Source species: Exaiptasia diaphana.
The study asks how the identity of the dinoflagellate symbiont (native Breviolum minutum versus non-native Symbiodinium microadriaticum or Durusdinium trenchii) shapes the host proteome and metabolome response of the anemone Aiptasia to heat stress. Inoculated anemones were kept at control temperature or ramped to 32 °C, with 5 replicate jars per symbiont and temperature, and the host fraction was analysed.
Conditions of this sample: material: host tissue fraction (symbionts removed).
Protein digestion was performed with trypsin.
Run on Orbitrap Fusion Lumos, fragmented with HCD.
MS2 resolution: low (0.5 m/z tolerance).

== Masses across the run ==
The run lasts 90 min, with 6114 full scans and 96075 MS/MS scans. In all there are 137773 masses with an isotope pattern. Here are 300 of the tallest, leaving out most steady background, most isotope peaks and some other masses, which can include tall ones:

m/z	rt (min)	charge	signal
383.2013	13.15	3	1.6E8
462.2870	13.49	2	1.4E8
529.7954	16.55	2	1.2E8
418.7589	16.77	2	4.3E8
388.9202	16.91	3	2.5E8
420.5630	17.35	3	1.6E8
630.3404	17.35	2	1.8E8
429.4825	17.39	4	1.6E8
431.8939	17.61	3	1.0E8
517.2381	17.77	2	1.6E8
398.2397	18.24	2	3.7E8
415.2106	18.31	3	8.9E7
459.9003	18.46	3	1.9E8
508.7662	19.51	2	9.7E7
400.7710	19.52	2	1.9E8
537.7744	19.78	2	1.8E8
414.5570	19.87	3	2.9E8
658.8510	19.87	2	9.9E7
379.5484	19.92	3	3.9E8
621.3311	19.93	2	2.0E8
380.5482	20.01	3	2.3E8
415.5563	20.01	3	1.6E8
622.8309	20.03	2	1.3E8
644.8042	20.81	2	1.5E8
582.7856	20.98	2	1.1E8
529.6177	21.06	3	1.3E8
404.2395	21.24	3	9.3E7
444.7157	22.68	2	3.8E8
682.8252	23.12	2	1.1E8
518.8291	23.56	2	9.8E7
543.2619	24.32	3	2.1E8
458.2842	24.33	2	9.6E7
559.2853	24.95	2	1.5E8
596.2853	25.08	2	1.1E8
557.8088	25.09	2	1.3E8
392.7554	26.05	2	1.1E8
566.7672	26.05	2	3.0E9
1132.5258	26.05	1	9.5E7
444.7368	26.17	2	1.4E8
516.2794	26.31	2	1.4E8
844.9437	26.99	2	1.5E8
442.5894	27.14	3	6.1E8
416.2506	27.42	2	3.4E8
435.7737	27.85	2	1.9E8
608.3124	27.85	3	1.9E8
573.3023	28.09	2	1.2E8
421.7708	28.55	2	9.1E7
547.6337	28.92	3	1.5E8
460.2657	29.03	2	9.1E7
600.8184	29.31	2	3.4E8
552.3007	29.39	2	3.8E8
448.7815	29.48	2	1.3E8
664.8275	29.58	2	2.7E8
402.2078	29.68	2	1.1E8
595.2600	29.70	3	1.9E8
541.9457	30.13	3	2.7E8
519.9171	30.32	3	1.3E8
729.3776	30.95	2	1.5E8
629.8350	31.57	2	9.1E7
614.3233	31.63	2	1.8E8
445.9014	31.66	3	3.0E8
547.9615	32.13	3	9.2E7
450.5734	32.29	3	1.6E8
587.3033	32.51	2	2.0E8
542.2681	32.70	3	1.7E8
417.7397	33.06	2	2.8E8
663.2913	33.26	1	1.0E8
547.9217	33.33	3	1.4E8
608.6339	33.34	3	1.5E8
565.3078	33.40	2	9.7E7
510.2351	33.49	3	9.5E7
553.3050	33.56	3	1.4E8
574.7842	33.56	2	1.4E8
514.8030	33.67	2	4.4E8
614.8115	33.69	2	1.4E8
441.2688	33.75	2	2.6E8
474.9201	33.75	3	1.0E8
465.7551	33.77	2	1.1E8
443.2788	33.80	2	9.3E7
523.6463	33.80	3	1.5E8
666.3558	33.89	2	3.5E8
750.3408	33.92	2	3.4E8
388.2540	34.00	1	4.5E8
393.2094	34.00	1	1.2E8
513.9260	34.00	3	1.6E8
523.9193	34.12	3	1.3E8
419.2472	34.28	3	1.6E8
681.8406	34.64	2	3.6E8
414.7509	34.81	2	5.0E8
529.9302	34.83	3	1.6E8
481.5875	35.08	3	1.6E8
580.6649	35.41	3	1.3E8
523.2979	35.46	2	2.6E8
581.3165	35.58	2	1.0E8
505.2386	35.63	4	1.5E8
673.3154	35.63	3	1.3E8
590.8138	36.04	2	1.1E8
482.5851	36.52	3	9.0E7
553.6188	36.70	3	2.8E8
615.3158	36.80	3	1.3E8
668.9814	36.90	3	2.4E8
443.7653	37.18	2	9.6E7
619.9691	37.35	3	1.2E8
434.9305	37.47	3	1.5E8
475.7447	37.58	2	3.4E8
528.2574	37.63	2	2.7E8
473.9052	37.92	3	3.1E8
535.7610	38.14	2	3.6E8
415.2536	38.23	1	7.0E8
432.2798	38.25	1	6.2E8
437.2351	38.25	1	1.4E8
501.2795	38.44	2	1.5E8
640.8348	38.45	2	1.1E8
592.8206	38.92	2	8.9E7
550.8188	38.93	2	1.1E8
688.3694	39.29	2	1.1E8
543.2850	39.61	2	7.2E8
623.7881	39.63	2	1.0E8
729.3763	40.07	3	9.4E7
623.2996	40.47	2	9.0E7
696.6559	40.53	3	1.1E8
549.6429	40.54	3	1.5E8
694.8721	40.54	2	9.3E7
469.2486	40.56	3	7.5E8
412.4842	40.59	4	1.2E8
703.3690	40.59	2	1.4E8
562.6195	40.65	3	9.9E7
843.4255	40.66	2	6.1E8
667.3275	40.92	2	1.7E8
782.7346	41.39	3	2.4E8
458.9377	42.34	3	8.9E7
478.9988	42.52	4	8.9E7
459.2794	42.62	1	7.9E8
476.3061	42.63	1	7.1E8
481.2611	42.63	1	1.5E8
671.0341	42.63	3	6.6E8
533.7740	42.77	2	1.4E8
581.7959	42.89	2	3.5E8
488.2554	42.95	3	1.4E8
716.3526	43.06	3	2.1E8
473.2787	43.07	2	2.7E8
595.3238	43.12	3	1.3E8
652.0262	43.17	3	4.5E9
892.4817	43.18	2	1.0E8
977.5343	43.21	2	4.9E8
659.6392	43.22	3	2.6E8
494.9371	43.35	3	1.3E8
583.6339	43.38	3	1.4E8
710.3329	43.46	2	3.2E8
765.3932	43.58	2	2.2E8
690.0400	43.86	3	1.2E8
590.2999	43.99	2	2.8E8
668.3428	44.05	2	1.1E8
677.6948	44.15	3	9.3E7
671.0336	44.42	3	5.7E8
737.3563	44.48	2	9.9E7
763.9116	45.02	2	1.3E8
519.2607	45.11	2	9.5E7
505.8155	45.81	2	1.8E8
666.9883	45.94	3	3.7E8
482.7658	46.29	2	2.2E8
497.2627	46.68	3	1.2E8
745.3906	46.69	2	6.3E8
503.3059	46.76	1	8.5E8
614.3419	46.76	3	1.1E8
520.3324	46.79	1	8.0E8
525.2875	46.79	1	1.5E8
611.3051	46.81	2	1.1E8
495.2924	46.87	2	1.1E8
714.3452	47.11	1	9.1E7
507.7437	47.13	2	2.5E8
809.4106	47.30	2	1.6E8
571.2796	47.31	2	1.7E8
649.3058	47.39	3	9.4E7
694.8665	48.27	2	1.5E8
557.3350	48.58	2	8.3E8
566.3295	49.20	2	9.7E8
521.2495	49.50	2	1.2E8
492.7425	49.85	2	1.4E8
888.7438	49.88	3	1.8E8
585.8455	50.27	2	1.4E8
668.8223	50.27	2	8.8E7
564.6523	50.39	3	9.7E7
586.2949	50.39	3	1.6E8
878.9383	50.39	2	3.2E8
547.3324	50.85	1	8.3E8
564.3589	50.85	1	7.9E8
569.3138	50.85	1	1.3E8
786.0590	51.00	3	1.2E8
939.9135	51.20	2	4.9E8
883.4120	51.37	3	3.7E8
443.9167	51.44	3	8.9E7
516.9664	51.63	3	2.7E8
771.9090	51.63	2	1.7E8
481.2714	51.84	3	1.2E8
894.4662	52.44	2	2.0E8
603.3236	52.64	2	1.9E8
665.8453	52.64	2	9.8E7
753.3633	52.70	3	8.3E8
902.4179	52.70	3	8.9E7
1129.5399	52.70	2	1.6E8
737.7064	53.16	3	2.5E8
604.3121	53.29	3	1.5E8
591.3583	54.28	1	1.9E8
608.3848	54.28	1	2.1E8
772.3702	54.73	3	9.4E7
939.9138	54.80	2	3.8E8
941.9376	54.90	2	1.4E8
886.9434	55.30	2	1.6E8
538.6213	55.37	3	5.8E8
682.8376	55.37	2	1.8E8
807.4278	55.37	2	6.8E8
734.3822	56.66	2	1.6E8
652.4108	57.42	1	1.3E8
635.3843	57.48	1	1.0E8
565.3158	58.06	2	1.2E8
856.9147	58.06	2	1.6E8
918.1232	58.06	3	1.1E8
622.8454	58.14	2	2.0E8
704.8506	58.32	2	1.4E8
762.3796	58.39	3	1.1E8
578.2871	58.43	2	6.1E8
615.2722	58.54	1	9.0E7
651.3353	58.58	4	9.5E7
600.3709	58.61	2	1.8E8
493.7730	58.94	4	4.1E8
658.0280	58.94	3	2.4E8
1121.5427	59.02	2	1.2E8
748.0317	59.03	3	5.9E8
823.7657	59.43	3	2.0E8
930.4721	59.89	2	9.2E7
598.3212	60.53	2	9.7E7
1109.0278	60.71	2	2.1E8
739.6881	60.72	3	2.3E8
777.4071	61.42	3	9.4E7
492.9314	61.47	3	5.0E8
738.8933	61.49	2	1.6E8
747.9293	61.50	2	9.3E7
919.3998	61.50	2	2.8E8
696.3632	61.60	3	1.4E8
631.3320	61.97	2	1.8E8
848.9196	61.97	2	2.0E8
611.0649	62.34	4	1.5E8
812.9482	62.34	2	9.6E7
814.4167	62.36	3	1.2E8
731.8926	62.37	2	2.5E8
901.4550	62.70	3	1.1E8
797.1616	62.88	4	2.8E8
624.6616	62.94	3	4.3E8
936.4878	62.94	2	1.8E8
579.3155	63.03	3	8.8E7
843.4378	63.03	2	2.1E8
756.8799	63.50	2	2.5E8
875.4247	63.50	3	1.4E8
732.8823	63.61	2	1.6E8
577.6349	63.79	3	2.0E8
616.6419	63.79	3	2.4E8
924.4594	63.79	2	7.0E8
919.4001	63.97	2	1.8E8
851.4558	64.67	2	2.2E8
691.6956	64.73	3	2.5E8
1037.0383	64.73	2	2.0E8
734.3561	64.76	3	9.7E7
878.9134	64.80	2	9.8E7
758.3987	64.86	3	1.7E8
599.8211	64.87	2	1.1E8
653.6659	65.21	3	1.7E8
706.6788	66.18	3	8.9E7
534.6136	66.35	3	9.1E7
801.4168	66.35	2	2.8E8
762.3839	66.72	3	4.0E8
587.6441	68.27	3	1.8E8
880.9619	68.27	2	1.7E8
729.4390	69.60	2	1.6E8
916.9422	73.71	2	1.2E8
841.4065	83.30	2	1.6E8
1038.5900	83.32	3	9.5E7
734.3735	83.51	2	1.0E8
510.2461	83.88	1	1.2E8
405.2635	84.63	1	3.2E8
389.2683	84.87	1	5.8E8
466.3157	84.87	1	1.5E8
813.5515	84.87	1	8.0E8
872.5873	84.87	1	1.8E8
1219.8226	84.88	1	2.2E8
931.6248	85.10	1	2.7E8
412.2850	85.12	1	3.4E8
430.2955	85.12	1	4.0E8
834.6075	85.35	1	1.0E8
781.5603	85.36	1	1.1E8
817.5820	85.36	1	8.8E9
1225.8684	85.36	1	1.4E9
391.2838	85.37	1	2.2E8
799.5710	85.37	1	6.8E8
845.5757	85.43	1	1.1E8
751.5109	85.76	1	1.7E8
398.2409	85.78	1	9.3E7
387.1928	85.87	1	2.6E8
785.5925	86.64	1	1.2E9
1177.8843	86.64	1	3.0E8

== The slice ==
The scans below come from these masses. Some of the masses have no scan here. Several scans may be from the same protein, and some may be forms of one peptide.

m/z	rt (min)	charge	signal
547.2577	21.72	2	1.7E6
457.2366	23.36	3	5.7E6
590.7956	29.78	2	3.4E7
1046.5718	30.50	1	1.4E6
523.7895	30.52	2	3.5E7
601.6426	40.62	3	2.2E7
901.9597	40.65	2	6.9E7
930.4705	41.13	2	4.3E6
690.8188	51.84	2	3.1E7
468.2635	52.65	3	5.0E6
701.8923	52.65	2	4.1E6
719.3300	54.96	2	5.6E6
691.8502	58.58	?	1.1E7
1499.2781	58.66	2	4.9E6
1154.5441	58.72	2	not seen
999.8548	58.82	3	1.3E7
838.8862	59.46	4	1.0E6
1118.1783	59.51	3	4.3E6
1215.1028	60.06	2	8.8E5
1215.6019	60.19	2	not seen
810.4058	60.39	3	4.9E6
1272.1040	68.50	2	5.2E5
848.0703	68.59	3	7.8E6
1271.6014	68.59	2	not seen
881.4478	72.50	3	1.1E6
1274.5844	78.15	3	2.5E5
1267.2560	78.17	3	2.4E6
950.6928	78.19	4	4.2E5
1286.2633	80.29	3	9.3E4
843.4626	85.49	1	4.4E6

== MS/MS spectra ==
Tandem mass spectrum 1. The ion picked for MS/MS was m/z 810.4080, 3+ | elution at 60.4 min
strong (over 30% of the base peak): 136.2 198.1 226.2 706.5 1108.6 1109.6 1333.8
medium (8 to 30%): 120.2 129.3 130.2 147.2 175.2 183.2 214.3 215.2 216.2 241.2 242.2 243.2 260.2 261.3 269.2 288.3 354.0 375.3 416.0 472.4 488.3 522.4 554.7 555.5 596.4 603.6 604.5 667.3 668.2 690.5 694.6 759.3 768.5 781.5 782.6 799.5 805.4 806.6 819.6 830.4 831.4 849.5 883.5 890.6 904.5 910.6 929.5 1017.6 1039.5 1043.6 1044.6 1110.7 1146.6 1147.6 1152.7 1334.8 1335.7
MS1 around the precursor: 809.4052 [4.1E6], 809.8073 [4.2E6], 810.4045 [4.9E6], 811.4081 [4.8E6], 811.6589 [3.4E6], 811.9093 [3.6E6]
Possible identities:
1. HTGSNVYAVNYALEESGTYILK [90%]
Protein: Calponin-homology (CH) domain-containing protein (A0A913WYH0)
Annotation:
ion	m/z
b2^2+	120.2
y1-H2O	129.3
imm(Y)	136.2
y1	147.2
y2	260.2
b8^2+	416.0
b10^2+	522.4
b6	596.4
y6	694.6
b7	759.3
y7	781.5
b8	830.4
b8 M+1	831.4
y8	910.6
b9	929.5
y9	1039.5
b10	1043.6
b10 M+1	1044.6
y21^2+	1146.6
y10	1152.7

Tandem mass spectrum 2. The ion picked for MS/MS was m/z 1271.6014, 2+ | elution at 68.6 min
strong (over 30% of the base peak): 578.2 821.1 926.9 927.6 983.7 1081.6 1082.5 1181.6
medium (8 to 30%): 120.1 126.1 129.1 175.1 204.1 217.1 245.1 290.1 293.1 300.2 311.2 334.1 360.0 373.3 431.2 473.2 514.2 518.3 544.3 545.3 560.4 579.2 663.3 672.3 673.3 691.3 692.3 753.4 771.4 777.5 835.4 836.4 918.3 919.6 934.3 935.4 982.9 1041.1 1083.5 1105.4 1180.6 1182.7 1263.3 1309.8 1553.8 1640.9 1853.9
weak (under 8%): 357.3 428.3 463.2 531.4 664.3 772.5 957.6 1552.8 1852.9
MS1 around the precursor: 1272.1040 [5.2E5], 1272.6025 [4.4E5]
Possible identities:
1. FADEDIPDSPFKVFVTSEVEDR [99%]
Protein: Calponin-homology (CH) domain-containing protein (A0A913WYH0)
Annotation:
ion	m/z
y1	175.1
y2	290.1
b3	334.1
b4	463.2
y4	518.3
b5	578.2
b5 M+1	579.2
a6	663.3
b6-H2O	673.3
b6	691.3
y7	835.4
y7 M+1	836.4
y16^2+	926.9
y8	934.3
y8 M+1	935.4
y9	1081.6
y9 M+1	1082.5
y10	1180.6
y13	1552.8

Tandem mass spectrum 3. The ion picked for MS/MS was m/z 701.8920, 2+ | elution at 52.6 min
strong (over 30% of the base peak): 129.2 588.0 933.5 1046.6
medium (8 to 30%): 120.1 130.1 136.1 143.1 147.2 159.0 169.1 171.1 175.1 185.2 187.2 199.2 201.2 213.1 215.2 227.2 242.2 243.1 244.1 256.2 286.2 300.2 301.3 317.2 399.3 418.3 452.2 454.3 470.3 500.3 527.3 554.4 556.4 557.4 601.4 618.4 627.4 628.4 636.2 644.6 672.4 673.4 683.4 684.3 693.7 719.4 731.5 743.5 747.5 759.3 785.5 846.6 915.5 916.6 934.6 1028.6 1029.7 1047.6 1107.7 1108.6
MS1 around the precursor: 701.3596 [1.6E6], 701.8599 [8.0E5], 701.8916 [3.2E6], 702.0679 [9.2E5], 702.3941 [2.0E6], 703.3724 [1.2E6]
Possible identities:
1. DLKLSDLAETGLK [99%]
Protein: Calponin-homology (CH) domain-containing protein (A0A913WYH0)
Annotation:
ion	m/z
y1-H2O	129.2
y1	147.2
a2	201.2
y3	317.2
y4	418.3
b4	470.3
b5	557.4
y11^2+	588.0
y6-NH3	601.4
y6	618.4
y12^2+	644.6
b6	672.4
y7	731.5
b7	785.5
y8	846.6
y9-H2O	915.5
y9	933.5
y9 M+1	934.6
y10-H2O	1028.6
y10-NH3	1029.7
y10	1046.6
y10 M+1	1047.6

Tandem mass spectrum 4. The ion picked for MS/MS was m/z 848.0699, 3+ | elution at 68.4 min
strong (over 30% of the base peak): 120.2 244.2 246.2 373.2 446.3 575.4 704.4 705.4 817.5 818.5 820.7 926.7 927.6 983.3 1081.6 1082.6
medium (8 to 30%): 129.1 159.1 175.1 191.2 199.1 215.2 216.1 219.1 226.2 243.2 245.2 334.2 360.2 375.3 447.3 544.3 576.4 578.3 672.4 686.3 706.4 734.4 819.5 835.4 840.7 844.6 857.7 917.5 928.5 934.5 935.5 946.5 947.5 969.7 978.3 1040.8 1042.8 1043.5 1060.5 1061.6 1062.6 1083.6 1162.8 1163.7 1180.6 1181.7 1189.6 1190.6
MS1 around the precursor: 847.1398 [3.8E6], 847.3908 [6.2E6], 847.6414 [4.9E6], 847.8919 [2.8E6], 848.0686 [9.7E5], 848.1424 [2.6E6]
The same neutral mass as scan 2, at another charge and at about the same time. The peaks in common include that scan's b3, b5, y1, y7, y8, y9, y10 and y16^2+.
Possible identities:
1. FADEDIPDSPFKVFVTSEVEDR [99%]
Protein: Calponin-homology (CH) domain-containing protein (A0A913WYH0)
Annotation:
ion	m/z
imm(F)	120.2
y1	175.1
a2	191.2
b2	219.1
b3	334.2
b5	578.3
y6	734.4
y14^2+	820.7
y7	835.4
y16-H2O^2+ or y8-NH3	917.5
y16^2+	926.7
y8	934.5
y8 M+1	935.5
y17^2+	983.3
y18^2+	1040.8
y9	1081.6
y9 M+1	1082.6
y20^2+	1162.8
y10	1180.6
y10 M+1	1181.7

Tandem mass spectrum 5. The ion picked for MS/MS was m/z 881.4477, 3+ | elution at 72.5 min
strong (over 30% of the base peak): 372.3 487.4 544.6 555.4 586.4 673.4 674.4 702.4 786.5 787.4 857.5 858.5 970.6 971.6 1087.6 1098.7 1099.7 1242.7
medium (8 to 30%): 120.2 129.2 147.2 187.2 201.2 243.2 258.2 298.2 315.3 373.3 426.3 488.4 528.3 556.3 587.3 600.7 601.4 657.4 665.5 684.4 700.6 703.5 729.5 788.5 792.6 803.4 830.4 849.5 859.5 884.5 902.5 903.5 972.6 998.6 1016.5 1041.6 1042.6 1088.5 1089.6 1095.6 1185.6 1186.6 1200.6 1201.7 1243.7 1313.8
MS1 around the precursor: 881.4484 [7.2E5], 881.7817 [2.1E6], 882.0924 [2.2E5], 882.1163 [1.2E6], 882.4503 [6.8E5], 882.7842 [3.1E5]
Possible identities:
1. AGEPAEFTVNALEAGSGALALSVDGPAK [99%]
Protein: Calponin-homology (CH) domain-containing protein (A0A913WYH0)
Annotation:
ion	m/z
imm(F)	120.2
b2	129.2
y1	147.2
y2-NH3	201.2
b3	258.2
y3-NH3	298.2
y3	315.3
y4	372.3
y4 M+1	373.3
b5	426.3
y5	487.4
b6	555.4
b6 M+1	556.3
y6	586.4
y15^2+	657.4
b13^2+	665.5
y7	673.4
y7 M+1	674.4
b7-H2O	684.4
b7	702.4
b7 M+1	703.5
b15^2+	729.5
y8	786.5
y8 M+1	787.4
b17-H2O^2+	792.6
b8	803.4
y9	857.5
y9 M+1	858.5
b9-H2O or b19-H2O^2+	884.5
b9	902.5
b9 M+1	903.5
y10	970.6
y10 M+1	971.6
b10-H2O	998.6
b10	1016.5
y11	1041.6
y11 M+1	1042.6
b11	1087.6
b11 M+1	1088.5
y12	1098.7
y12 M+1	1099.7
y13	1185.6
y13 M+1	1186.6
b12	1200.6
b12 M+1	1201.7
y14	1242.7
y14 M+1	1243.7
y15	1313.8

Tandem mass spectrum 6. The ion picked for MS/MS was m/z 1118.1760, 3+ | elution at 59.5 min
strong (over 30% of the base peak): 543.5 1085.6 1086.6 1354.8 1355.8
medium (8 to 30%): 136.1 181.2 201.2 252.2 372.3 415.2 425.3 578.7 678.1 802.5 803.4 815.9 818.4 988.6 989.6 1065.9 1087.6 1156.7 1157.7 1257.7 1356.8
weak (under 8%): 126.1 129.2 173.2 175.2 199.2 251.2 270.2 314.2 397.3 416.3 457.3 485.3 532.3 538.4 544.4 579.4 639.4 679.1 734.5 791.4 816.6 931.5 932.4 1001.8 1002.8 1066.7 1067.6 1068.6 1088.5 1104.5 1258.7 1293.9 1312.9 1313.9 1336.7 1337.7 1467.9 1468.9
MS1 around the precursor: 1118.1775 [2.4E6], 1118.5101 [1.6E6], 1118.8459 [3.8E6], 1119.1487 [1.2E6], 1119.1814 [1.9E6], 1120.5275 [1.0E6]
Possible identities:
1. AEITC[+57.0215]QDNGDGSC[+57.0215]NISYLPTAPGEYTIHIR [99%]
Protein: Calponin-homology (CH) domain-containing protein (A0A913WYH0)
Annotation:
ion	m/z
imm(Y)	136.1
a2	173.2
y1	175.2
b2	201.2
b3	314.2
b4-H2O	397.3
b4	415.2
y3	425.3
y4	538.4
y9^2+	543.5
y5	639.4
y12^2+	678.1
y13^2+	734.5
y6	802.5
y6 M+1	803.4
y14^2+	815.9
b7	818.4
y7	931.5
y8	988.6
y9-NH3	1068.6
y9	1085.6
y9 M+1	1086.6
b10	1104.5
y10	1156.7
y10 M+1	1157.7
y11	1257.7
y11 M+1	1258.7
y12-H2O	1336.7
y12	1354.8
y12 M+1	1355.8
y13	1467.9
y13 M+1	1468.9

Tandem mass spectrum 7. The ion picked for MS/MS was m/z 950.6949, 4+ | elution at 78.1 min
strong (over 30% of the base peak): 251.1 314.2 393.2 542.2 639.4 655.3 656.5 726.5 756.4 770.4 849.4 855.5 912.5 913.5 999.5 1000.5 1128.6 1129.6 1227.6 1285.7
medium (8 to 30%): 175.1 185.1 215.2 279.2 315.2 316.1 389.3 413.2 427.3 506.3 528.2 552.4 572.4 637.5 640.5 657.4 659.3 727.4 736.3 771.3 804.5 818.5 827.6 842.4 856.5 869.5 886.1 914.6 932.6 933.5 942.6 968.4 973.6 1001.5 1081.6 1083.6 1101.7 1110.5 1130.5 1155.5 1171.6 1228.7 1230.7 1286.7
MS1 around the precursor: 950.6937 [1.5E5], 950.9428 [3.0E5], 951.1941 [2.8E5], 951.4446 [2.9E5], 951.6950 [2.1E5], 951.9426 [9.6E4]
Possible identities:
1. DYNIDDLQTTVVDPEGEELPSEIVESGESSYTIR [90%]
Protein: Calponin-homology (CH) domain-containing protein (A0A913WYH0)
Annotation:
ion	m/z
y1	175.1
a2	251.1
b2	279.2
y3	389.3
b3	393.2
b4	506.3
y4	552.4
y5	639.4
y6	726.5
y6 M+1	727.4
b6	736.3
y15^2+	827.6
b7	849.4
y7	855.5
y7 M+1	856.5
y8	912.5
y8 M+1	913.5
y9	999.5
y9 M+1	1000.5
y10-H2O	1110.5
y10	1128.6
y10 M+1	1129.6
y11	1227.6
y11 M+1	1228.7
b22^2+	1230.7

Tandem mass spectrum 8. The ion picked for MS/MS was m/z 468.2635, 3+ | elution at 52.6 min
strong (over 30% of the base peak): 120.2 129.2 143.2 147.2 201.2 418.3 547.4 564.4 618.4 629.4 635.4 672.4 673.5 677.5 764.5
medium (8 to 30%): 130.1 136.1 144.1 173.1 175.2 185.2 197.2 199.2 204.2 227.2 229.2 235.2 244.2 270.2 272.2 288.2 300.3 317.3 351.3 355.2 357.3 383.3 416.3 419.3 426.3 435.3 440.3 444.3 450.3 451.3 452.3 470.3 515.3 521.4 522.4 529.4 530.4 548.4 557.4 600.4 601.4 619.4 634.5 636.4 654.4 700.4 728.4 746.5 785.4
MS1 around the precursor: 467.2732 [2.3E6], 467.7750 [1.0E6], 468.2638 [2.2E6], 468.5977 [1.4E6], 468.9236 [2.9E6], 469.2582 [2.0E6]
The same neutral mass as scan 3, in a different charge state and at about the same time. The peaks in common include that scan's b4, b5, b6, b7, y1, y3, y4 and y6.
Possible identities:
1. DLKLSDLAETGLK [99%]
Protein: Calponin-homology (CH) domain-containing protein (A0A913WYH0)
Annotation:
ion	m/z
y1-H2O	129.2
y1	147.2
a2	201.2
b2	229.2
y3-NH3	300.3
y3	317.3
b3	357.3
y4	418.3
y4 M+1	419.3
b4	470.3
y5-H2O or a5	529.4
y5	547.4
y5 M+1	548.4
b5	557.4
y6	618.4
y6 M+1	619.4
b6-H2O	654.4
b6	672.4
b6 M+1	673.5
b7	785.4

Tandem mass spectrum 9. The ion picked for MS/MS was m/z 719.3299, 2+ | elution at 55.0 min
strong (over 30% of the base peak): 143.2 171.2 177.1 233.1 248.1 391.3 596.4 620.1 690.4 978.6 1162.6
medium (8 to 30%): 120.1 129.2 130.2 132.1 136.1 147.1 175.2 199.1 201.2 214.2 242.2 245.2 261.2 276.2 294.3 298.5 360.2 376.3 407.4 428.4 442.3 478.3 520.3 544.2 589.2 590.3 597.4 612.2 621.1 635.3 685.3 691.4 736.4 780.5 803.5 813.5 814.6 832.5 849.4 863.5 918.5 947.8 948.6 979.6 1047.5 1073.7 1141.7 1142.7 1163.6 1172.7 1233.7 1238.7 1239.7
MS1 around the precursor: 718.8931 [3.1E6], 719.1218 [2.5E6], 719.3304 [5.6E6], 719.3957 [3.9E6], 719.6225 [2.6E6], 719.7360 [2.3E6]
Possible identities:
1. [+57.0215]-FADEDIPDSPFK [80%]
2. something else [20%]
Protein: Calponin-homology (CH) domain-containing protein (A0A913WYH0), if the peptide is right
Annotation:
ion	m/z
imm(F)	120.1
y1-H2O	129.2
y1	147.1
a1	177.1
a2	248.1
b2	276.2
y2	294.3
y3	391.3
y4	478.3
b4	520.3
b5	635.3
y6	690.4
y6 M+1	691.4
y7	803.5
y8	918.5
y9 or b9	1047.5
y10	1162.6
y10 M+1	1163.6
y11	1233.7

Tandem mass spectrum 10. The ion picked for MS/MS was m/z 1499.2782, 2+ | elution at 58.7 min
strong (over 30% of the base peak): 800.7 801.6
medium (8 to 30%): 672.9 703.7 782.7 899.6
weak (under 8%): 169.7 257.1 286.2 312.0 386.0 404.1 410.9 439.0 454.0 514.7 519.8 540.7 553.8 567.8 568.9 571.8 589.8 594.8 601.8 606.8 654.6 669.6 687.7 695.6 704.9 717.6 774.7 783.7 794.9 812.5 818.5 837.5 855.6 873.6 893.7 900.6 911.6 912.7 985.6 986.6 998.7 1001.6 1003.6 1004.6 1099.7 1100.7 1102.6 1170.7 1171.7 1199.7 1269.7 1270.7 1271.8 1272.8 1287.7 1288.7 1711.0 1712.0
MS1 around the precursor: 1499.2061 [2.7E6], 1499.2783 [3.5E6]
Possible identities:
1. VGQPASFSVQTNAPVGSVTATVVPPSGVESK [99%]
Protein: Calponin-homology (CH) domain-containing protein (A0A913WYH0)
Annotation:
ion	m/z
b7	687.7
y7	703.7
y8-H2O	782.7
y8-H2O M+1	783.7
y8	800.7
y8 M+1	801.6
b9-H2O	855.6
b9	873.6
y9	899.6
y9 M+1	900.6
y10	998.7
b10	1001.6
y11	1099.7
y11 M+1	1100.7
b11	1102.6
y12	1170.7
y12 M+1	1171.7
b12-NH3	1199.7
b13-H2O	1269.7
b13-NH3	1270.7
y13	1271.8
y13 M+1	1272.8
b13	1287.7
b13 M+1	1288.7
y18	1711.0
y18 M+1	1712.0

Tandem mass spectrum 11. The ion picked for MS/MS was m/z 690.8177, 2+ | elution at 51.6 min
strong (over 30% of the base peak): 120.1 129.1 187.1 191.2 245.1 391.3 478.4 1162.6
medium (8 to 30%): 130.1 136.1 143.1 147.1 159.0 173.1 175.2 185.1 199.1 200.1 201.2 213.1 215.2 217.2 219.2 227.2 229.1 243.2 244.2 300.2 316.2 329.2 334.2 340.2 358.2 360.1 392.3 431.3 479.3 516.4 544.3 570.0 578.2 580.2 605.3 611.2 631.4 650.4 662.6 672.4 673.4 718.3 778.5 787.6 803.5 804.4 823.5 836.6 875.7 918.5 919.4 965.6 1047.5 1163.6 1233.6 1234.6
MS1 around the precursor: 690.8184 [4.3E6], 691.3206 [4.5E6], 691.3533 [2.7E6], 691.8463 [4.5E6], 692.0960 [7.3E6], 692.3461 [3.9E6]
Against scan 4, the neutral mass is about 1161.57 Da lighter. Recurring here: that scan's b2, b3 and b5.
Possible identities:
1. FADEDIPDSPFK [99%]
Protein: Calponin-homology (CH) domain-containing protein (A0A913WYH0)
Annotation:
ion	m/z
y1-H2O	129.1
y1	147.1
a2	191.2
b2-H2O	201.2
b2	219.2
b3-H2O	316.2
b3	334.2
y3	391.3
y3 M+1	392.3
y4	478.4
y4 M+1	479.3
b5	578.2
y6-H2O	672.4
y7	803.5
y7 M+1	804.4
y8	918.5
y8 M+1	919.4
y9	1047.5
y10	1162.6
y10 M+1	1163.6
y11	1233.6

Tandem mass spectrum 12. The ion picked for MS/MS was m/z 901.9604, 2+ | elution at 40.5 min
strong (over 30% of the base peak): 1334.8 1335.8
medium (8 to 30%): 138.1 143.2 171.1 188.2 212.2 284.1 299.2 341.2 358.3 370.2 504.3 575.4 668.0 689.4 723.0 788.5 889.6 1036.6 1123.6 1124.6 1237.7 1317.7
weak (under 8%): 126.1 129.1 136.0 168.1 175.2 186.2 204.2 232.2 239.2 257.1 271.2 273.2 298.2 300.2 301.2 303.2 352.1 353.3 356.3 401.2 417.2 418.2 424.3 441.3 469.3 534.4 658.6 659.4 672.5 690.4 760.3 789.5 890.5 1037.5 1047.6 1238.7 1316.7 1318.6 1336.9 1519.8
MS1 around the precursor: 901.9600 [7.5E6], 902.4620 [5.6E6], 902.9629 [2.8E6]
Possible identities:
1. AVLGQPNSFTVNASNAGR [99%]
Protein: Calponin-homology (CH) domain-containing protein (A0A913WYH0)
Annotation:
ion	m/z
a2	143.2
b2	171.1
y1	175.2
y2	232.2
b3	284.1
y3	303.2
b4	341.2
y4	417.2
a5	441.3
b5	469.3
y5	504.3
y6	575.4
y13^2+	668.0
y7-NH3	672.5
y7	689.4
y7 M+1	690.4
y14-H2O^2+	723.0
y8	788.5
y8 M+1	789.5
y9	889.6
y9 M+1	890.5
y10	1036.6
y10 M+1	1037.5
y11	1123.6
y11 M+1	1124.6
y12	1237.7
y12 M+1	1238.7
y13-H2O	1316.7
y13-NH3	1317.7
y13-NH3 M+1	1318.6
y13	1334.8
y13 M+1	1335.8
y15	1519.8

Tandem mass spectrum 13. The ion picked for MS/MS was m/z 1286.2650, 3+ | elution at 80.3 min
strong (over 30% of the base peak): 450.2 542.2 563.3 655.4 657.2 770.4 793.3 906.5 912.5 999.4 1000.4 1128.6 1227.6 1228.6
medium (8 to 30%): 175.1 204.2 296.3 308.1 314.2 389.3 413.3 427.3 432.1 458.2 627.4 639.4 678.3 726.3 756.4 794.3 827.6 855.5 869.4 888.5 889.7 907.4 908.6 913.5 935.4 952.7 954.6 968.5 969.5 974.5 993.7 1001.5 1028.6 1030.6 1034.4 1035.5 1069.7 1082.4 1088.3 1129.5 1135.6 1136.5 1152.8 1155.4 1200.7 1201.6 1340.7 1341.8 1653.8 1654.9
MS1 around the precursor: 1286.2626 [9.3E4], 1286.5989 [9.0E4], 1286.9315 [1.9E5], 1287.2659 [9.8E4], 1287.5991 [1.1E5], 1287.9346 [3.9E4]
Compared with scan 7, this peptide measures about 57.02 Da heavier. Recurring here: scan 7's y5, y6, y7, y8, y9, y10, y11 and y15^2+. Shifted by that mass: that scan's b3 to 450.2, b4 to 563.3, b6 to 793.3, b7 to 906.5.
Possible identities:
1. [+57.0215]-DYNIDDLQTTVVDPEGEELPSEIVESGESSYTIR [70%]
2. something else [30%]
Protein: Calponin-homology (CH) domain-containing protein (A0A913WYH0), if the peptide is right
Annotation:
ion	m/z
y1	175.1
a2	308.1
y3	389.3
b3-H2O	432.1
b3	450.2
b4	563.3
y5	639.4
b5	678.3
y6	726.3
b6	793.3
b6 M+1	794.3
y15^2+	827.6
y7	855.5
b15^2+ or b7-H2O	888.5
b7	906.5
b7 M+1	907.4
y8	912.5
y8 M+1	913.5
y9	999.4
y9 M+1	1000.4
b8	1034.4
b8 M+1	1035.5
y10	1128.6
y10 M+1	1129.5
b9	1135.6
b9 M+1	1136.5
y11	1227.6
y11 M+1	1228.6
y12	1340.7
y12 M+1	1341.8
y15	1653.8
y15 M+1	1654.9

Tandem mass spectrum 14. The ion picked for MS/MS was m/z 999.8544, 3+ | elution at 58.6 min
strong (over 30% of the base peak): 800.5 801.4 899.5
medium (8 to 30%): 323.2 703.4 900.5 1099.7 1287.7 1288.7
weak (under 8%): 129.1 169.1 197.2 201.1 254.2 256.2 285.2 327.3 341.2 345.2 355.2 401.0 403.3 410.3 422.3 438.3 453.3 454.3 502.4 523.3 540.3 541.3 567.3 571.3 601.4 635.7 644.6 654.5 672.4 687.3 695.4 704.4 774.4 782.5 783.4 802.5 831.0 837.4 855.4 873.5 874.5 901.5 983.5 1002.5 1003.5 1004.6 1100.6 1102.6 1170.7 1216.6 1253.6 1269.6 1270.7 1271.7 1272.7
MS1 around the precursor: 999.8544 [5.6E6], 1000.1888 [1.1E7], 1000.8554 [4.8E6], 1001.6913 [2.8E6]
Same neutral mass as scan 10, in a different charge state and at about the same time. The peaks in common include scan 10's b11, b13, y7, y8, y9, y11, y12 and y13.
Possible identities:
1. VGQPASFSVQTNAPVGSVTATVVPPSGVESK [99%]
Protein: Calponin-homology (CH) domain-containing protein (A0A913WYH0)
Annotation:
ion	m/z
b3	285.2
y3-H2O	345.2
b5	453.3
b6-NH3	523.3
b6	540.3
b7	687.3
y7	703.4
y7 M+1	704.4
b8	774.4
y8-H2O	782.5
y8	800.5
y8 M+1	801.4
b9	873.5
y9	899.5
y9 M+1	900.5
b10-H2O	983.5
y11	1099.7
y11 M+1	1100.6
b11	1102.6
y12	1170.7
b12	1216.6
b13-H2O	1269.6
b13-NH3	1270.7
y13	1271.7
y13 M+1	1272.7
b13	1287.7
b13 M+1	1288.7

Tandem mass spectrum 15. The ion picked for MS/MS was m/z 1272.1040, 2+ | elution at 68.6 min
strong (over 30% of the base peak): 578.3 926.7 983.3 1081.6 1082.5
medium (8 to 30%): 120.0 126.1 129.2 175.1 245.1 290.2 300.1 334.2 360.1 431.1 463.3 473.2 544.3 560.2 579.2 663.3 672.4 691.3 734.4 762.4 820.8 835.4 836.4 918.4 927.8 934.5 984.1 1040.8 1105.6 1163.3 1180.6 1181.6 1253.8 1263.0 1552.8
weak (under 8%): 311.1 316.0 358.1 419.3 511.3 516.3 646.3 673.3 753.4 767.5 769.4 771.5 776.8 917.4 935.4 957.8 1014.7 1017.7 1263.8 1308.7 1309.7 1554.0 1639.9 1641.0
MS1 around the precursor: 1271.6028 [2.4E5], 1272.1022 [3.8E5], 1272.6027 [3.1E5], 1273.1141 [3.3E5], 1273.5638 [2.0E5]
Possible identities:
1. FADEDIPDSPFKVFVTSEVEDR at M+1 [99%]
Protein: Calponin-homology (CH) domain-containing protein (A0A913WYH0)
Annotation:
ion	m/z
y1	175.1
y2	290.2
b3-H2O	316.0
b3	334.2
y3	419.3
b4	463.3
b5-H2O	560.2
b5	578.3
b5 M+1	579.2
a6	663.3
b6	691.3
y6	734.4
y13^2+	776.8
y14^2+	820.8
y7	835.4
y7 M+1	836.4
y16^2+	926.7
y8	934.5
y8 M+1	935.4
y17^2+	983.3
y18^2+	1040.8
y9	1081.6
y9 M+1	1082.5
y10	1180.6
y10 M+1	1181.6
y11	1308.7
y13	1552.8
y13 M+1	1554.0
y14	1639.9
y14 M+1	1641.0

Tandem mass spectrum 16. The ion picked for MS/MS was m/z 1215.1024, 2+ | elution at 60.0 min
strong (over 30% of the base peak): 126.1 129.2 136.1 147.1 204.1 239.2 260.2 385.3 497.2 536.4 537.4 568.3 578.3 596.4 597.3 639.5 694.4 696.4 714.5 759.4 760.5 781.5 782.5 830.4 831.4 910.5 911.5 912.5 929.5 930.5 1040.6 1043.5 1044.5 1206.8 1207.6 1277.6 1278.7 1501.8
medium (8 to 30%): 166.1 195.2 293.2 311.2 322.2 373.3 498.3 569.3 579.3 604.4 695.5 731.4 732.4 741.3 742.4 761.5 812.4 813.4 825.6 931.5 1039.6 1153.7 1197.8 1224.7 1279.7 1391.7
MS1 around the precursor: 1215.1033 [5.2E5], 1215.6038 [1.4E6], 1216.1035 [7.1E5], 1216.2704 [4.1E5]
The same neutral mass as scan 1, in a different charge state and at about the same time. The peaks in common include that scan's b9, b10, y1, y2, y6, y7, y8 and y9.
Possible identities:
1. HTGSNVYAVNYALEESGTYILK [99%]
Protein: Calponin-homology (CH) domain-containing protein (A0A913WYH0)
Annotation:
ion	m/z
y1-H2O	129.2
imm(Y)	136.1
y1	147.1
b2	239.2
y2	260.2
y3	373.3
b5	497.2
y4	536.4
a6	568.3
b6-H2O	578.3
b6	596.4
b12^2+	639.5
y6	694.4
a7	731.4
b7-H2O	741.3
b7-NH3	742.4
b7	759.4
b14^2+	760.5
y7	781.5
y7 M+1	782.5
b8-H2O	812.4
b8-NH3	813.4
b8	830.4
y8	910.5
b9-H2O	911.5
b9	929.5
y9	1039.6
b10	1043.5
b12	1277.6
b12 M+1	1278.7

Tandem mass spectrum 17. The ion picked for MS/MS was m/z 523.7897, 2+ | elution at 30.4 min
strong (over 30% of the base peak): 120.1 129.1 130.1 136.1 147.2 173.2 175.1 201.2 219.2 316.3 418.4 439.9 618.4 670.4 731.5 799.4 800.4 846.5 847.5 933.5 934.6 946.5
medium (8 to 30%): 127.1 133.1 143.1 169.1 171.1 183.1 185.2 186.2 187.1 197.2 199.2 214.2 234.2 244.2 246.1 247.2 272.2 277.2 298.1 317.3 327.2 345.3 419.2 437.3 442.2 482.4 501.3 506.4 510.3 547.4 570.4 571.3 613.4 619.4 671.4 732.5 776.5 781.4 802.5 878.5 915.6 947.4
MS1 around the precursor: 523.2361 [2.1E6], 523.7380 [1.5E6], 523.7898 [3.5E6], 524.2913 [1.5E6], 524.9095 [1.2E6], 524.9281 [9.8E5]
Against scan 8, this peptide measures about 356.20 Da lighter. Shared peaks include scan 8's y1, y3, y4, y5 and y6. Moved by the same mass: that scan's b5 to 201.2 (b2 here), b6 to 316.3 (b3 here).
Possible identities:
1. LSDLAETGLK [98%]
Protein: Calponin-homology (CH) domain-containing protein (A0A913WYH0)
Annotation:
ion	m/z
y1-H2O	129.1
y1	147.2
a2	173.2
b2-H2O	183.1
b2	201.2
b3-H2O	298.1
b3	316.3
y3	317.3
y4	418.4
y5	547.4
y6	618.4
y6 M+1	619.4
y7	731.5
y8	846.5
y8 M+1	847.5
y9-H2O	915.6
y9	933.5
y9 M+1	934.6

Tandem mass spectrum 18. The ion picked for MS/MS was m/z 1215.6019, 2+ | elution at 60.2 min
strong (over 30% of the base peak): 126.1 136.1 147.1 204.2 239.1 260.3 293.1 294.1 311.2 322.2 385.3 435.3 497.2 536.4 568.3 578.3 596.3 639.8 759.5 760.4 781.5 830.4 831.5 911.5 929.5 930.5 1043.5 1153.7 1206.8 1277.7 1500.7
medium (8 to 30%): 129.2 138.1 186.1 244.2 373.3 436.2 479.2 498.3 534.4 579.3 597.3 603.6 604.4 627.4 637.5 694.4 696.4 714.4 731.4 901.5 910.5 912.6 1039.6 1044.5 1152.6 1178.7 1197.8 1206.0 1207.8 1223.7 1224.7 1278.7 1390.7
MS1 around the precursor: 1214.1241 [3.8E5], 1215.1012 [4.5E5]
Possible identities:
1. HTGSNVYAVNYALEESGTYILK at M+1 [99%]
Protein: Calponin-homology (CH) domain-containing protein (A0A913WYH0)
Annotation:
ion	m/z
y1-H2O	129.2
imm(Y)	136.1
y1	147.1
b2	239.1
y2	260.3
y3	373.3
b5-H2O	479.2
b5	497.2
y4	536.4
a6	568.3
b6-H2O	578.3
b6	596.3
b6 M+1	597.3
y5	637.5
y6	694.4
a7	731.4
b7	759.5
b7 M+1	760.4
y7	781.5
b8	830.4
b8 M+1	831.5
a9	901.5
y8	910.5
b9-H2O	911.5
b9-H2O M+1	912.6
b9	929.5
b9 M+1	930.5
y9	1039.6
b10	1043.5
b10 M+1	1044.5
y10	1152.6
parent-H2O^2+	1206.0
y11	1223.7
y11 M+1	1224.7
b12	1277.7
b12 M+1	1278.7
b13	1390.7
y13	1500.7

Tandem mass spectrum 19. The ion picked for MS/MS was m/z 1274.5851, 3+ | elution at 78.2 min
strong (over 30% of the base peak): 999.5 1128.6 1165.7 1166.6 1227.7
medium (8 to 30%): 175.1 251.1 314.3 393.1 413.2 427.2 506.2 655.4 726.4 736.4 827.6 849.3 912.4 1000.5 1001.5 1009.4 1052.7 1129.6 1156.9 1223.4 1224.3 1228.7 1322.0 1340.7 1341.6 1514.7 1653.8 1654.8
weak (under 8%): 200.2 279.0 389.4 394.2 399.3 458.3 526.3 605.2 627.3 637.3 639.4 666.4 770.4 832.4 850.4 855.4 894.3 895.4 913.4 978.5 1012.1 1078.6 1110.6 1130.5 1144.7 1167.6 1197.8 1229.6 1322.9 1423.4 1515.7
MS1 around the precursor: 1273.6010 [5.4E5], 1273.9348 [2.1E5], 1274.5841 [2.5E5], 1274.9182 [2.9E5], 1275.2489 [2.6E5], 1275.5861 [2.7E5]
Possible identities: no reliable match

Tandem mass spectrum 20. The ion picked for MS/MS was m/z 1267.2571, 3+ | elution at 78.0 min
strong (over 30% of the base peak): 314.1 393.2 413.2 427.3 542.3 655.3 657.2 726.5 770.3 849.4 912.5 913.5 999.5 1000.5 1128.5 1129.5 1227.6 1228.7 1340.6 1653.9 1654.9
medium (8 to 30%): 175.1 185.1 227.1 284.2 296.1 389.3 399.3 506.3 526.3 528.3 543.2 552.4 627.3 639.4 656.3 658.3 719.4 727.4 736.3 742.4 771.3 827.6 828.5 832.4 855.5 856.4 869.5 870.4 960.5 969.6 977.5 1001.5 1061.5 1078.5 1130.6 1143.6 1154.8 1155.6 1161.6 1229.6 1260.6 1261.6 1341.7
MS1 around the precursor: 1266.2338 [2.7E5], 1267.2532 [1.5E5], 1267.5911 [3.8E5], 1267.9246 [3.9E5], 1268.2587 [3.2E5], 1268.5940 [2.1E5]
Same neutral mass as scan 7, in a different charge state and at about the same time. Shared peaks include scan 7's y5, y6, y7, y8, y9, y10, y11 and y15^2+.
Possible identities:
1. DYNIDDLQTTVVDPEGEELPSEIVESGESSYTIR [99%]
Protein: Calponin-homology (CH) domain-containing protein (A0A913WYH0)
Annotation:
ion	m/z
y1	175.1
y3	389.3
b3	393.2
b4	506.3
y4	552.4
y5	639.4
b6-NH3	719.4
y6	726.5
y6 M+1	727.4
b6	736.3
y15^2+	827.6
b7-NH3	832.4
b7	849.4
y7	855.5
y7 M+1	856.4
y8	912.5
y8 M+1	913.5
b8-NH3	960.5
b8	977.5
y9	999.5
y9 M+1	1000.5
b9-NH3	1061.5
b9	1078.5
y10	1128.5
y10 M+1	1129.5
y21^2+	1154.8
b10-H2O	1161.6
y11	1227.6
y11 M+1	1228.7
b11-H2O	1260.6
y12	1340.6
y12 M+1	1341.7
y15	1653.9
y15 M+1	1654.9

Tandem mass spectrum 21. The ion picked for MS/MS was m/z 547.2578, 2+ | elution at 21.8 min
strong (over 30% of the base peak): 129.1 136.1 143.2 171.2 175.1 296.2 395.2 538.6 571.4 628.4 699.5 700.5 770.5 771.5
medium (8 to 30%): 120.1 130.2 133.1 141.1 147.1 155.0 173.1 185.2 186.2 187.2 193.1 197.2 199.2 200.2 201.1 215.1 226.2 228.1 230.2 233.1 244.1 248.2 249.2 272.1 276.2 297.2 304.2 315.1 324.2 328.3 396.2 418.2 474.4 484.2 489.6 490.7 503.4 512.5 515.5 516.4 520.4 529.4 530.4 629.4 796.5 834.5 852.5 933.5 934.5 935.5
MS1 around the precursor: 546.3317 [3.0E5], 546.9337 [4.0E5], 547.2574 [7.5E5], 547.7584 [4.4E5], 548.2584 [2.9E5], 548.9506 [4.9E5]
Possible identities:
1. C[+57.0215]YAAGPGLER [99%]
Protein: Calponin-homology (CH) domain-containing protein (A0A913WYH0)
Annotation:
ion	m/z
a1	133.1
imm(Y)	136.1
y1	175.1
a2	296.2
y2	304.2
b2	324.2
b3	395.2
b3 M+1	396.2
y4	474.4
parent-H2O^2+	538.6
y5	571.4
y6	628.4
y6 M+1	629.4
y7	699.5
y7 M+1	700.5
y8	770.5
y8 M+1	771.5
y9	933.5

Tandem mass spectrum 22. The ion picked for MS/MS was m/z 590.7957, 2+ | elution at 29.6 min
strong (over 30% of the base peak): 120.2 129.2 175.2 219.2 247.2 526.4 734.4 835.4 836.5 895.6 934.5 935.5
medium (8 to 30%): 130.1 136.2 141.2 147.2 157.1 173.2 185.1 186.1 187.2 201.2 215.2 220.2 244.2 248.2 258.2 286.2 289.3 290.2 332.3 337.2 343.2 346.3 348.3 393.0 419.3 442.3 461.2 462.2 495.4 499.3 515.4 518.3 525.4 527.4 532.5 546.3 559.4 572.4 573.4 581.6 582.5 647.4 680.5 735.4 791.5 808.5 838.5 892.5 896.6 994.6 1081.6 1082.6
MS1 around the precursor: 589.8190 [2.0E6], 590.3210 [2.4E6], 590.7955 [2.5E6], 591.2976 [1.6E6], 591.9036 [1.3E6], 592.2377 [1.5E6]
Compared with scan 4, the neutral mass is about 1361.61 Da lighter. The peaks in common include scan 4's y1, y6, y7, y8 and y9.
Possible identities:
1. VFVTSEVEDR [99%]
Protein: Calponin-homology (CH) domain-containing protein (A0A913WYH0)
Annotation:
ion	m/z
imm(F)	120.2
y1-H2O	157.1
y1	175.2
a2	219.2
b2	247.2
y2	290.2
b3	346.3
y3 or a4	419.3
y4	518.3
y5	647.4
y6	734.4
y6 M+1	735.4
y7	835.4
y7 M+1	836.5
y8	934.5
y8 M+1	935.5
y9	1081.6
y9 M+1	1082.6

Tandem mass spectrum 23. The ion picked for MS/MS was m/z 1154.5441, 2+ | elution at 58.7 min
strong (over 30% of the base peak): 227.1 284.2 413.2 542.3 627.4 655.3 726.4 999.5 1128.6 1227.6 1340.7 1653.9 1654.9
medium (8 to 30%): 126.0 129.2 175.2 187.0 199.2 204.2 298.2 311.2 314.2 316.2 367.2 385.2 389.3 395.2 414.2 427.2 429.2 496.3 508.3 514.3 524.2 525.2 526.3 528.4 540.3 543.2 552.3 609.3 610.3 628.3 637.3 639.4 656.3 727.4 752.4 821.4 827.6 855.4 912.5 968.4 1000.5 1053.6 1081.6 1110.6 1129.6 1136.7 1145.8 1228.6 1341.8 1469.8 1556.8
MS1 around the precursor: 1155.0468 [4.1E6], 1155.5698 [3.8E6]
Compared with scan 20, this peptide measures about 1491.68 Da lighter. Recurring here: scan 20's y7, y8, y9, y10, y11, y12, y15 and y15^2+.
Possible identities:
1. PEGEELPSEIVESGESSYTIR [99%]
Protein: Calponin-homology (CH) domain-containing protein (A0A913WYH0)
Annotation:
ion	m/z
y1	175.2
a2	199.2
b2	227.1
b3	284.2
a4	385.2
y3	389.3
b4-H2O	395.2
b4	413.2
b4 M+1	414.2
a5	514.3
b5-H2O	524.2
b5-H2O M+1	525.2
b5	542.3
b5 M+1	543.2
y4	552.3
a6	627.4
b6-H2O	637.3
y5	639.4
b6	655.3
b6 M+1	656.3
y6	726.4
y6 M+1	727.4
b7	752.4
b8-H2O	821.4
y15^2+	827.6
y7	855.4
y8	912.5
b9	968.4
y9	999.5
y9 M+1	1000.5
a10	1053.6
b10	1081.6
y10-H2O	1110.6
y10	1128.6
y10 M+1	1129.6
parent-H2O^2+	1145.8
y11	1227.6
y11 M+1	1228.6
y12	1340.7
y12 M+1	1341.8
y13	1469.8
y14	1556.8
y15	1653.9
y15 M+1	1654.9

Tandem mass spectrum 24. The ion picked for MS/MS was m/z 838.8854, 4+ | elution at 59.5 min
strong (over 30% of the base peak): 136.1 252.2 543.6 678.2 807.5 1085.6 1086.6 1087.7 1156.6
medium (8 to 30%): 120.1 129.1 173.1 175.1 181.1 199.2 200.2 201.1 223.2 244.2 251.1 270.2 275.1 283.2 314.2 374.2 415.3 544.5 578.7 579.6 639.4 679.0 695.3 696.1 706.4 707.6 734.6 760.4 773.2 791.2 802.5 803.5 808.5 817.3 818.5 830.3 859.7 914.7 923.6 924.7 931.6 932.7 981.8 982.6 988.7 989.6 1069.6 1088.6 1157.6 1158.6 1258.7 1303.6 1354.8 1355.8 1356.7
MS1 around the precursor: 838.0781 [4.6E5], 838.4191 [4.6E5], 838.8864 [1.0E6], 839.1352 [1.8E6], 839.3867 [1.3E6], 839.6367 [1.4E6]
The same neutral mass as scan 6, in a different charge state and at about the same time. Shared peaks include that scan's y7, y8, y9, y9^2+, y10, y12, y12^2+ and y13^2+.
Possible identities:
1. AEITC[+57.0215]QDNGDGSC[+57.0215]NISYLPTAPGEYTIHIR [99%]
Protein: Calponin-homology (CH) domain-containing protein (A0A913WYH0)
Annotation:
ion	m/z
imm(Y)	136.1
a2	173.1
y1	175.1
b2	201.1
b3	314.2
b4	415.3
y9^2+	543.6
y5	639.4
y12^2+	678.2
y13^2+	734.6
y6	802.5
y6 M+1	803.5
b7 or b15^2+	818.5
y15^2+	859.7
y7	931.6
y8	988.7
y8 M+1	989.6
y9	1085.6
y9 M+1	1086.6
y10	1156.6
y10 M+1	1157.6
y12	1354.8
y12 M+1	1355.8

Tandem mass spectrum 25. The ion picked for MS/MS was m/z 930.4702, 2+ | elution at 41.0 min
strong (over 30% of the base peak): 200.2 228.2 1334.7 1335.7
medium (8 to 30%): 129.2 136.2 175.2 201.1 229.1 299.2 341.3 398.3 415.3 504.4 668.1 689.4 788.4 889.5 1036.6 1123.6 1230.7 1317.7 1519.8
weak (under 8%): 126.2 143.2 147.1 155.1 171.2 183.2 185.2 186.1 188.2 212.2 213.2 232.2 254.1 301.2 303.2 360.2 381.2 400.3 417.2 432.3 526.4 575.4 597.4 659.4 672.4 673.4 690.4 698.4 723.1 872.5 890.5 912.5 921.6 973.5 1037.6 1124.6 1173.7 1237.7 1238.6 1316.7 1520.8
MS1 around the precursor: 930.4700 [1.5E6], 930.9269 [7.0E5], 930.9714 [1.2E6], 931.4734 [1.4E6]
Compared with scan 12, this peptide measures about 57.02 Da heavier. Recurring here: that scan's y8, y9, y10, y11, y12, y13, y13^2+ and y15. Shifted by that mass: that scan's b2 to 228.2, b3 to 341.3, b4 to 398.3, b5 to 526.4.
Possible identities:
1. [+57.0215]-AVLGQPNSFTVNASNAGR [85%]
2. something else [15%]
Protein: Calponin-homology (CH) domain-containing protein (A0A913WYH0)
Annotation:
ion	m/z
b1	129.2
y1	175.2
a2	200.2
b2	228.2
y2	232.2
y3	303.2
b3	341.3
b4-NH3	381.2
b4	398.3
y4-NH3	400.3
y4	417.2
y5	504.4
b5	526.4
y6	575.4
y13^2+	668.1
y7-NH3	672.4
y7	689.4
y7 M+1	690.4
y8	788.4
y9-NH3	872.5
y9	889.5
y9 M+1	890.5
parent-H2O^2+	921.6
y10	1036.6
y10 M+1	1037.6
y11	1123.6
y11 M+1	1124.6
y12	1237.7
y12 M+1	1238.6
y13-H2O	1316.7
y13-NH3	1317.7
y13	1334.7
y13 M+1	1335.7
y15	1519.8
y15 M+1	1520.8

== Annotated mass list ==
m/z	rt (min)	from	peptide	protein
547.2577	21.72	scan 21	C[+57.0215]YAAGPGLER	Calponin-homology (CH) domain-containing protein (A0A913WYH0)
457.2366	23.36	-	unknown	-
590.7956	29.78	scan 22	VFVTSEVEDR	Calponin-homology (CH) domain-containing protein (A0A913WYH0)
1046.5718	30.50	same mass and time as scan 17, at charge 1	LSDLAETGLK	Calponin-homology (CH) domain-containing protein (A0A913WYH0)
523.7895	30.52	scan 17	LSDLAETGLK	Calponin-homology (CH) domain-containing protein (A0A913WYH0)
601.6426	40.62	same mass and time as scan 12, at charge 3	AVLGQPNSFTVNASNAGR	Calponin-homology (CH) domain-containing protein (A0A913WYH0)
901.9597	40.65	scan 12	AVLGQPNSFTVNASNAGR	Calponin-homology (CH) domain-containing protein (A0A913WYH0)
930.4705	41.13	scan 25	[+57.0215]-AVLGQPNSFTVNASNAGR	Calponin-homology (CH) domain-containing protein (A0A913WYH0)
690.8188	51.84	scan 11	FADEDIPDSPFK	Calponin-homology (CH) domain-containing protein (A0A913WYH0)
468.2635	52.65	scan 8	DLKLSDLAETGLK	Calponin-homology (CH) domain-containing protein (A0A913WYH0)
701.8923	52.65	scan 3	DLKLSDLAETGLK	Calponin-homology (CH) domain-containing protein (A0A913WYH0)
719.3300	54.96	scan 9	[+57.0215]-FADEDIPDSPFK (uncertain)	Calponin-homology (CH) domain-containing protein (A0A913WYH0), if the peptide is right
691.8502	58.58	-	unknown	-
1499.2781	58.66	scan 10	VGQPASFSVQTNAPVGSVTATVVPPSGVESK	Calponin-homology (CH) domain-containing protein (A0A913WYH0)
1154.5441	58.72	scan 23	PEGEELPSEIVESGESSYTIR	Calponin-homology (CH) domain-containing protein (A0A913WYH0)
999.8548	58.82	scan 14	VGQPASFSVQTNAPVGSVTATVVPPSGVESK	Calponin-homology (CH) domain-containing protein (A0A913WYH0)
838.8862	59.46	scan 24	AEITC[+57.0215]QDNGDGSC[+57.0215]NISYLPTAPGEYTIHIR	Calponin-homology (CH) domain-containing protein (A0A913WYH0)
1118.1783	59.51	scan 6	AEITC[+57.0215]QDNGDGSC[+57.0215]NISYLPTAPGEYTIHIR	Calponin-homology (CH) domain-containing protein (A0A913WYH0)
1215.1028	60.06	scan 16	HTGSNVYAVNYALEESGTYILK	Calponin-homology (CH) domain-containing protein (A0A913WYH0)
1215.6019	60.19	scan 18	HTGSNVYAVNYALEESGTYILK at M+1	Calponin-homology (CH) domain-containing protein (A0A913WYH0)
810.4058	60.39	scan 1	HTGSNVYAVNYALEESGTYILK	Calponin-homology (CH) domain-containing protein (A0A913WYH0)
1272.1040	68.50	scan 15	FADEDIPDSPFKVFVTSEVEDR at M+1	Calponin-homology (CH) domain-containing protein (A0A913WYH0)
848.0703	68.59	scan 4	FADEDIPDSPFKVFVTSEVEDR	Calponin-homology (CH) domain-containing protein (A0A913WYH0)
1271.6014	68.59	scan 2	FADEDIPDSPFKVFVTSEVEDR	Calponin-homology (CH) domain-containing protein (A0A913WYH0)
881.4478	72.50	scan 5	AGEPAEFTVNALEAGSGALALSVDGPAK	Calponin-homology (CH) domain-containing protein (A0A913WYH0)
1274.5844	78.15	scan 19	unknown	-
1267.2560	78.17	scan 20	DYNIDDLQTTVVDPEGEELPSEIVESGESSYTIR	Calponin-homology (CH) domain-containing protein (A0A913WYH0)
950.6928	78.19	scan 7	DYNIDDLQTTVVDPEGEELPSEIVESGESSYTIR	Calponin-homology (CH) domain-containing protein (A0A913WYH0)
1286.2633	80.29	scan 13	[+57.0215]-DYNIDDLQTTVVDPEGEELPSEIVESGESSYTIR (uncertain)	Calponin-homology (CH) domain-containing protein (A0A913WYH0), if the peptide is right
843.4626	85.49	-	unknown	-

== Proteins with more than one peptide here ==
- Scans 1, 2, 3, 4, 5, 6, 7, 8, 10, 11, 12, 14, 15, 16, 17, 18, 20, 21, 22, 23, 24 and 25: 13 peptides of Calponin-homology (CH) domain-containing protein (A0A913WYH0). These scans cover residues 2782-2815, 2855-2864, 2895-2946, 2949-2992, 3057-3084, 3157-3174 and 3195-3216 of its 3233 residues. Scans 9 and 13 may belong here too.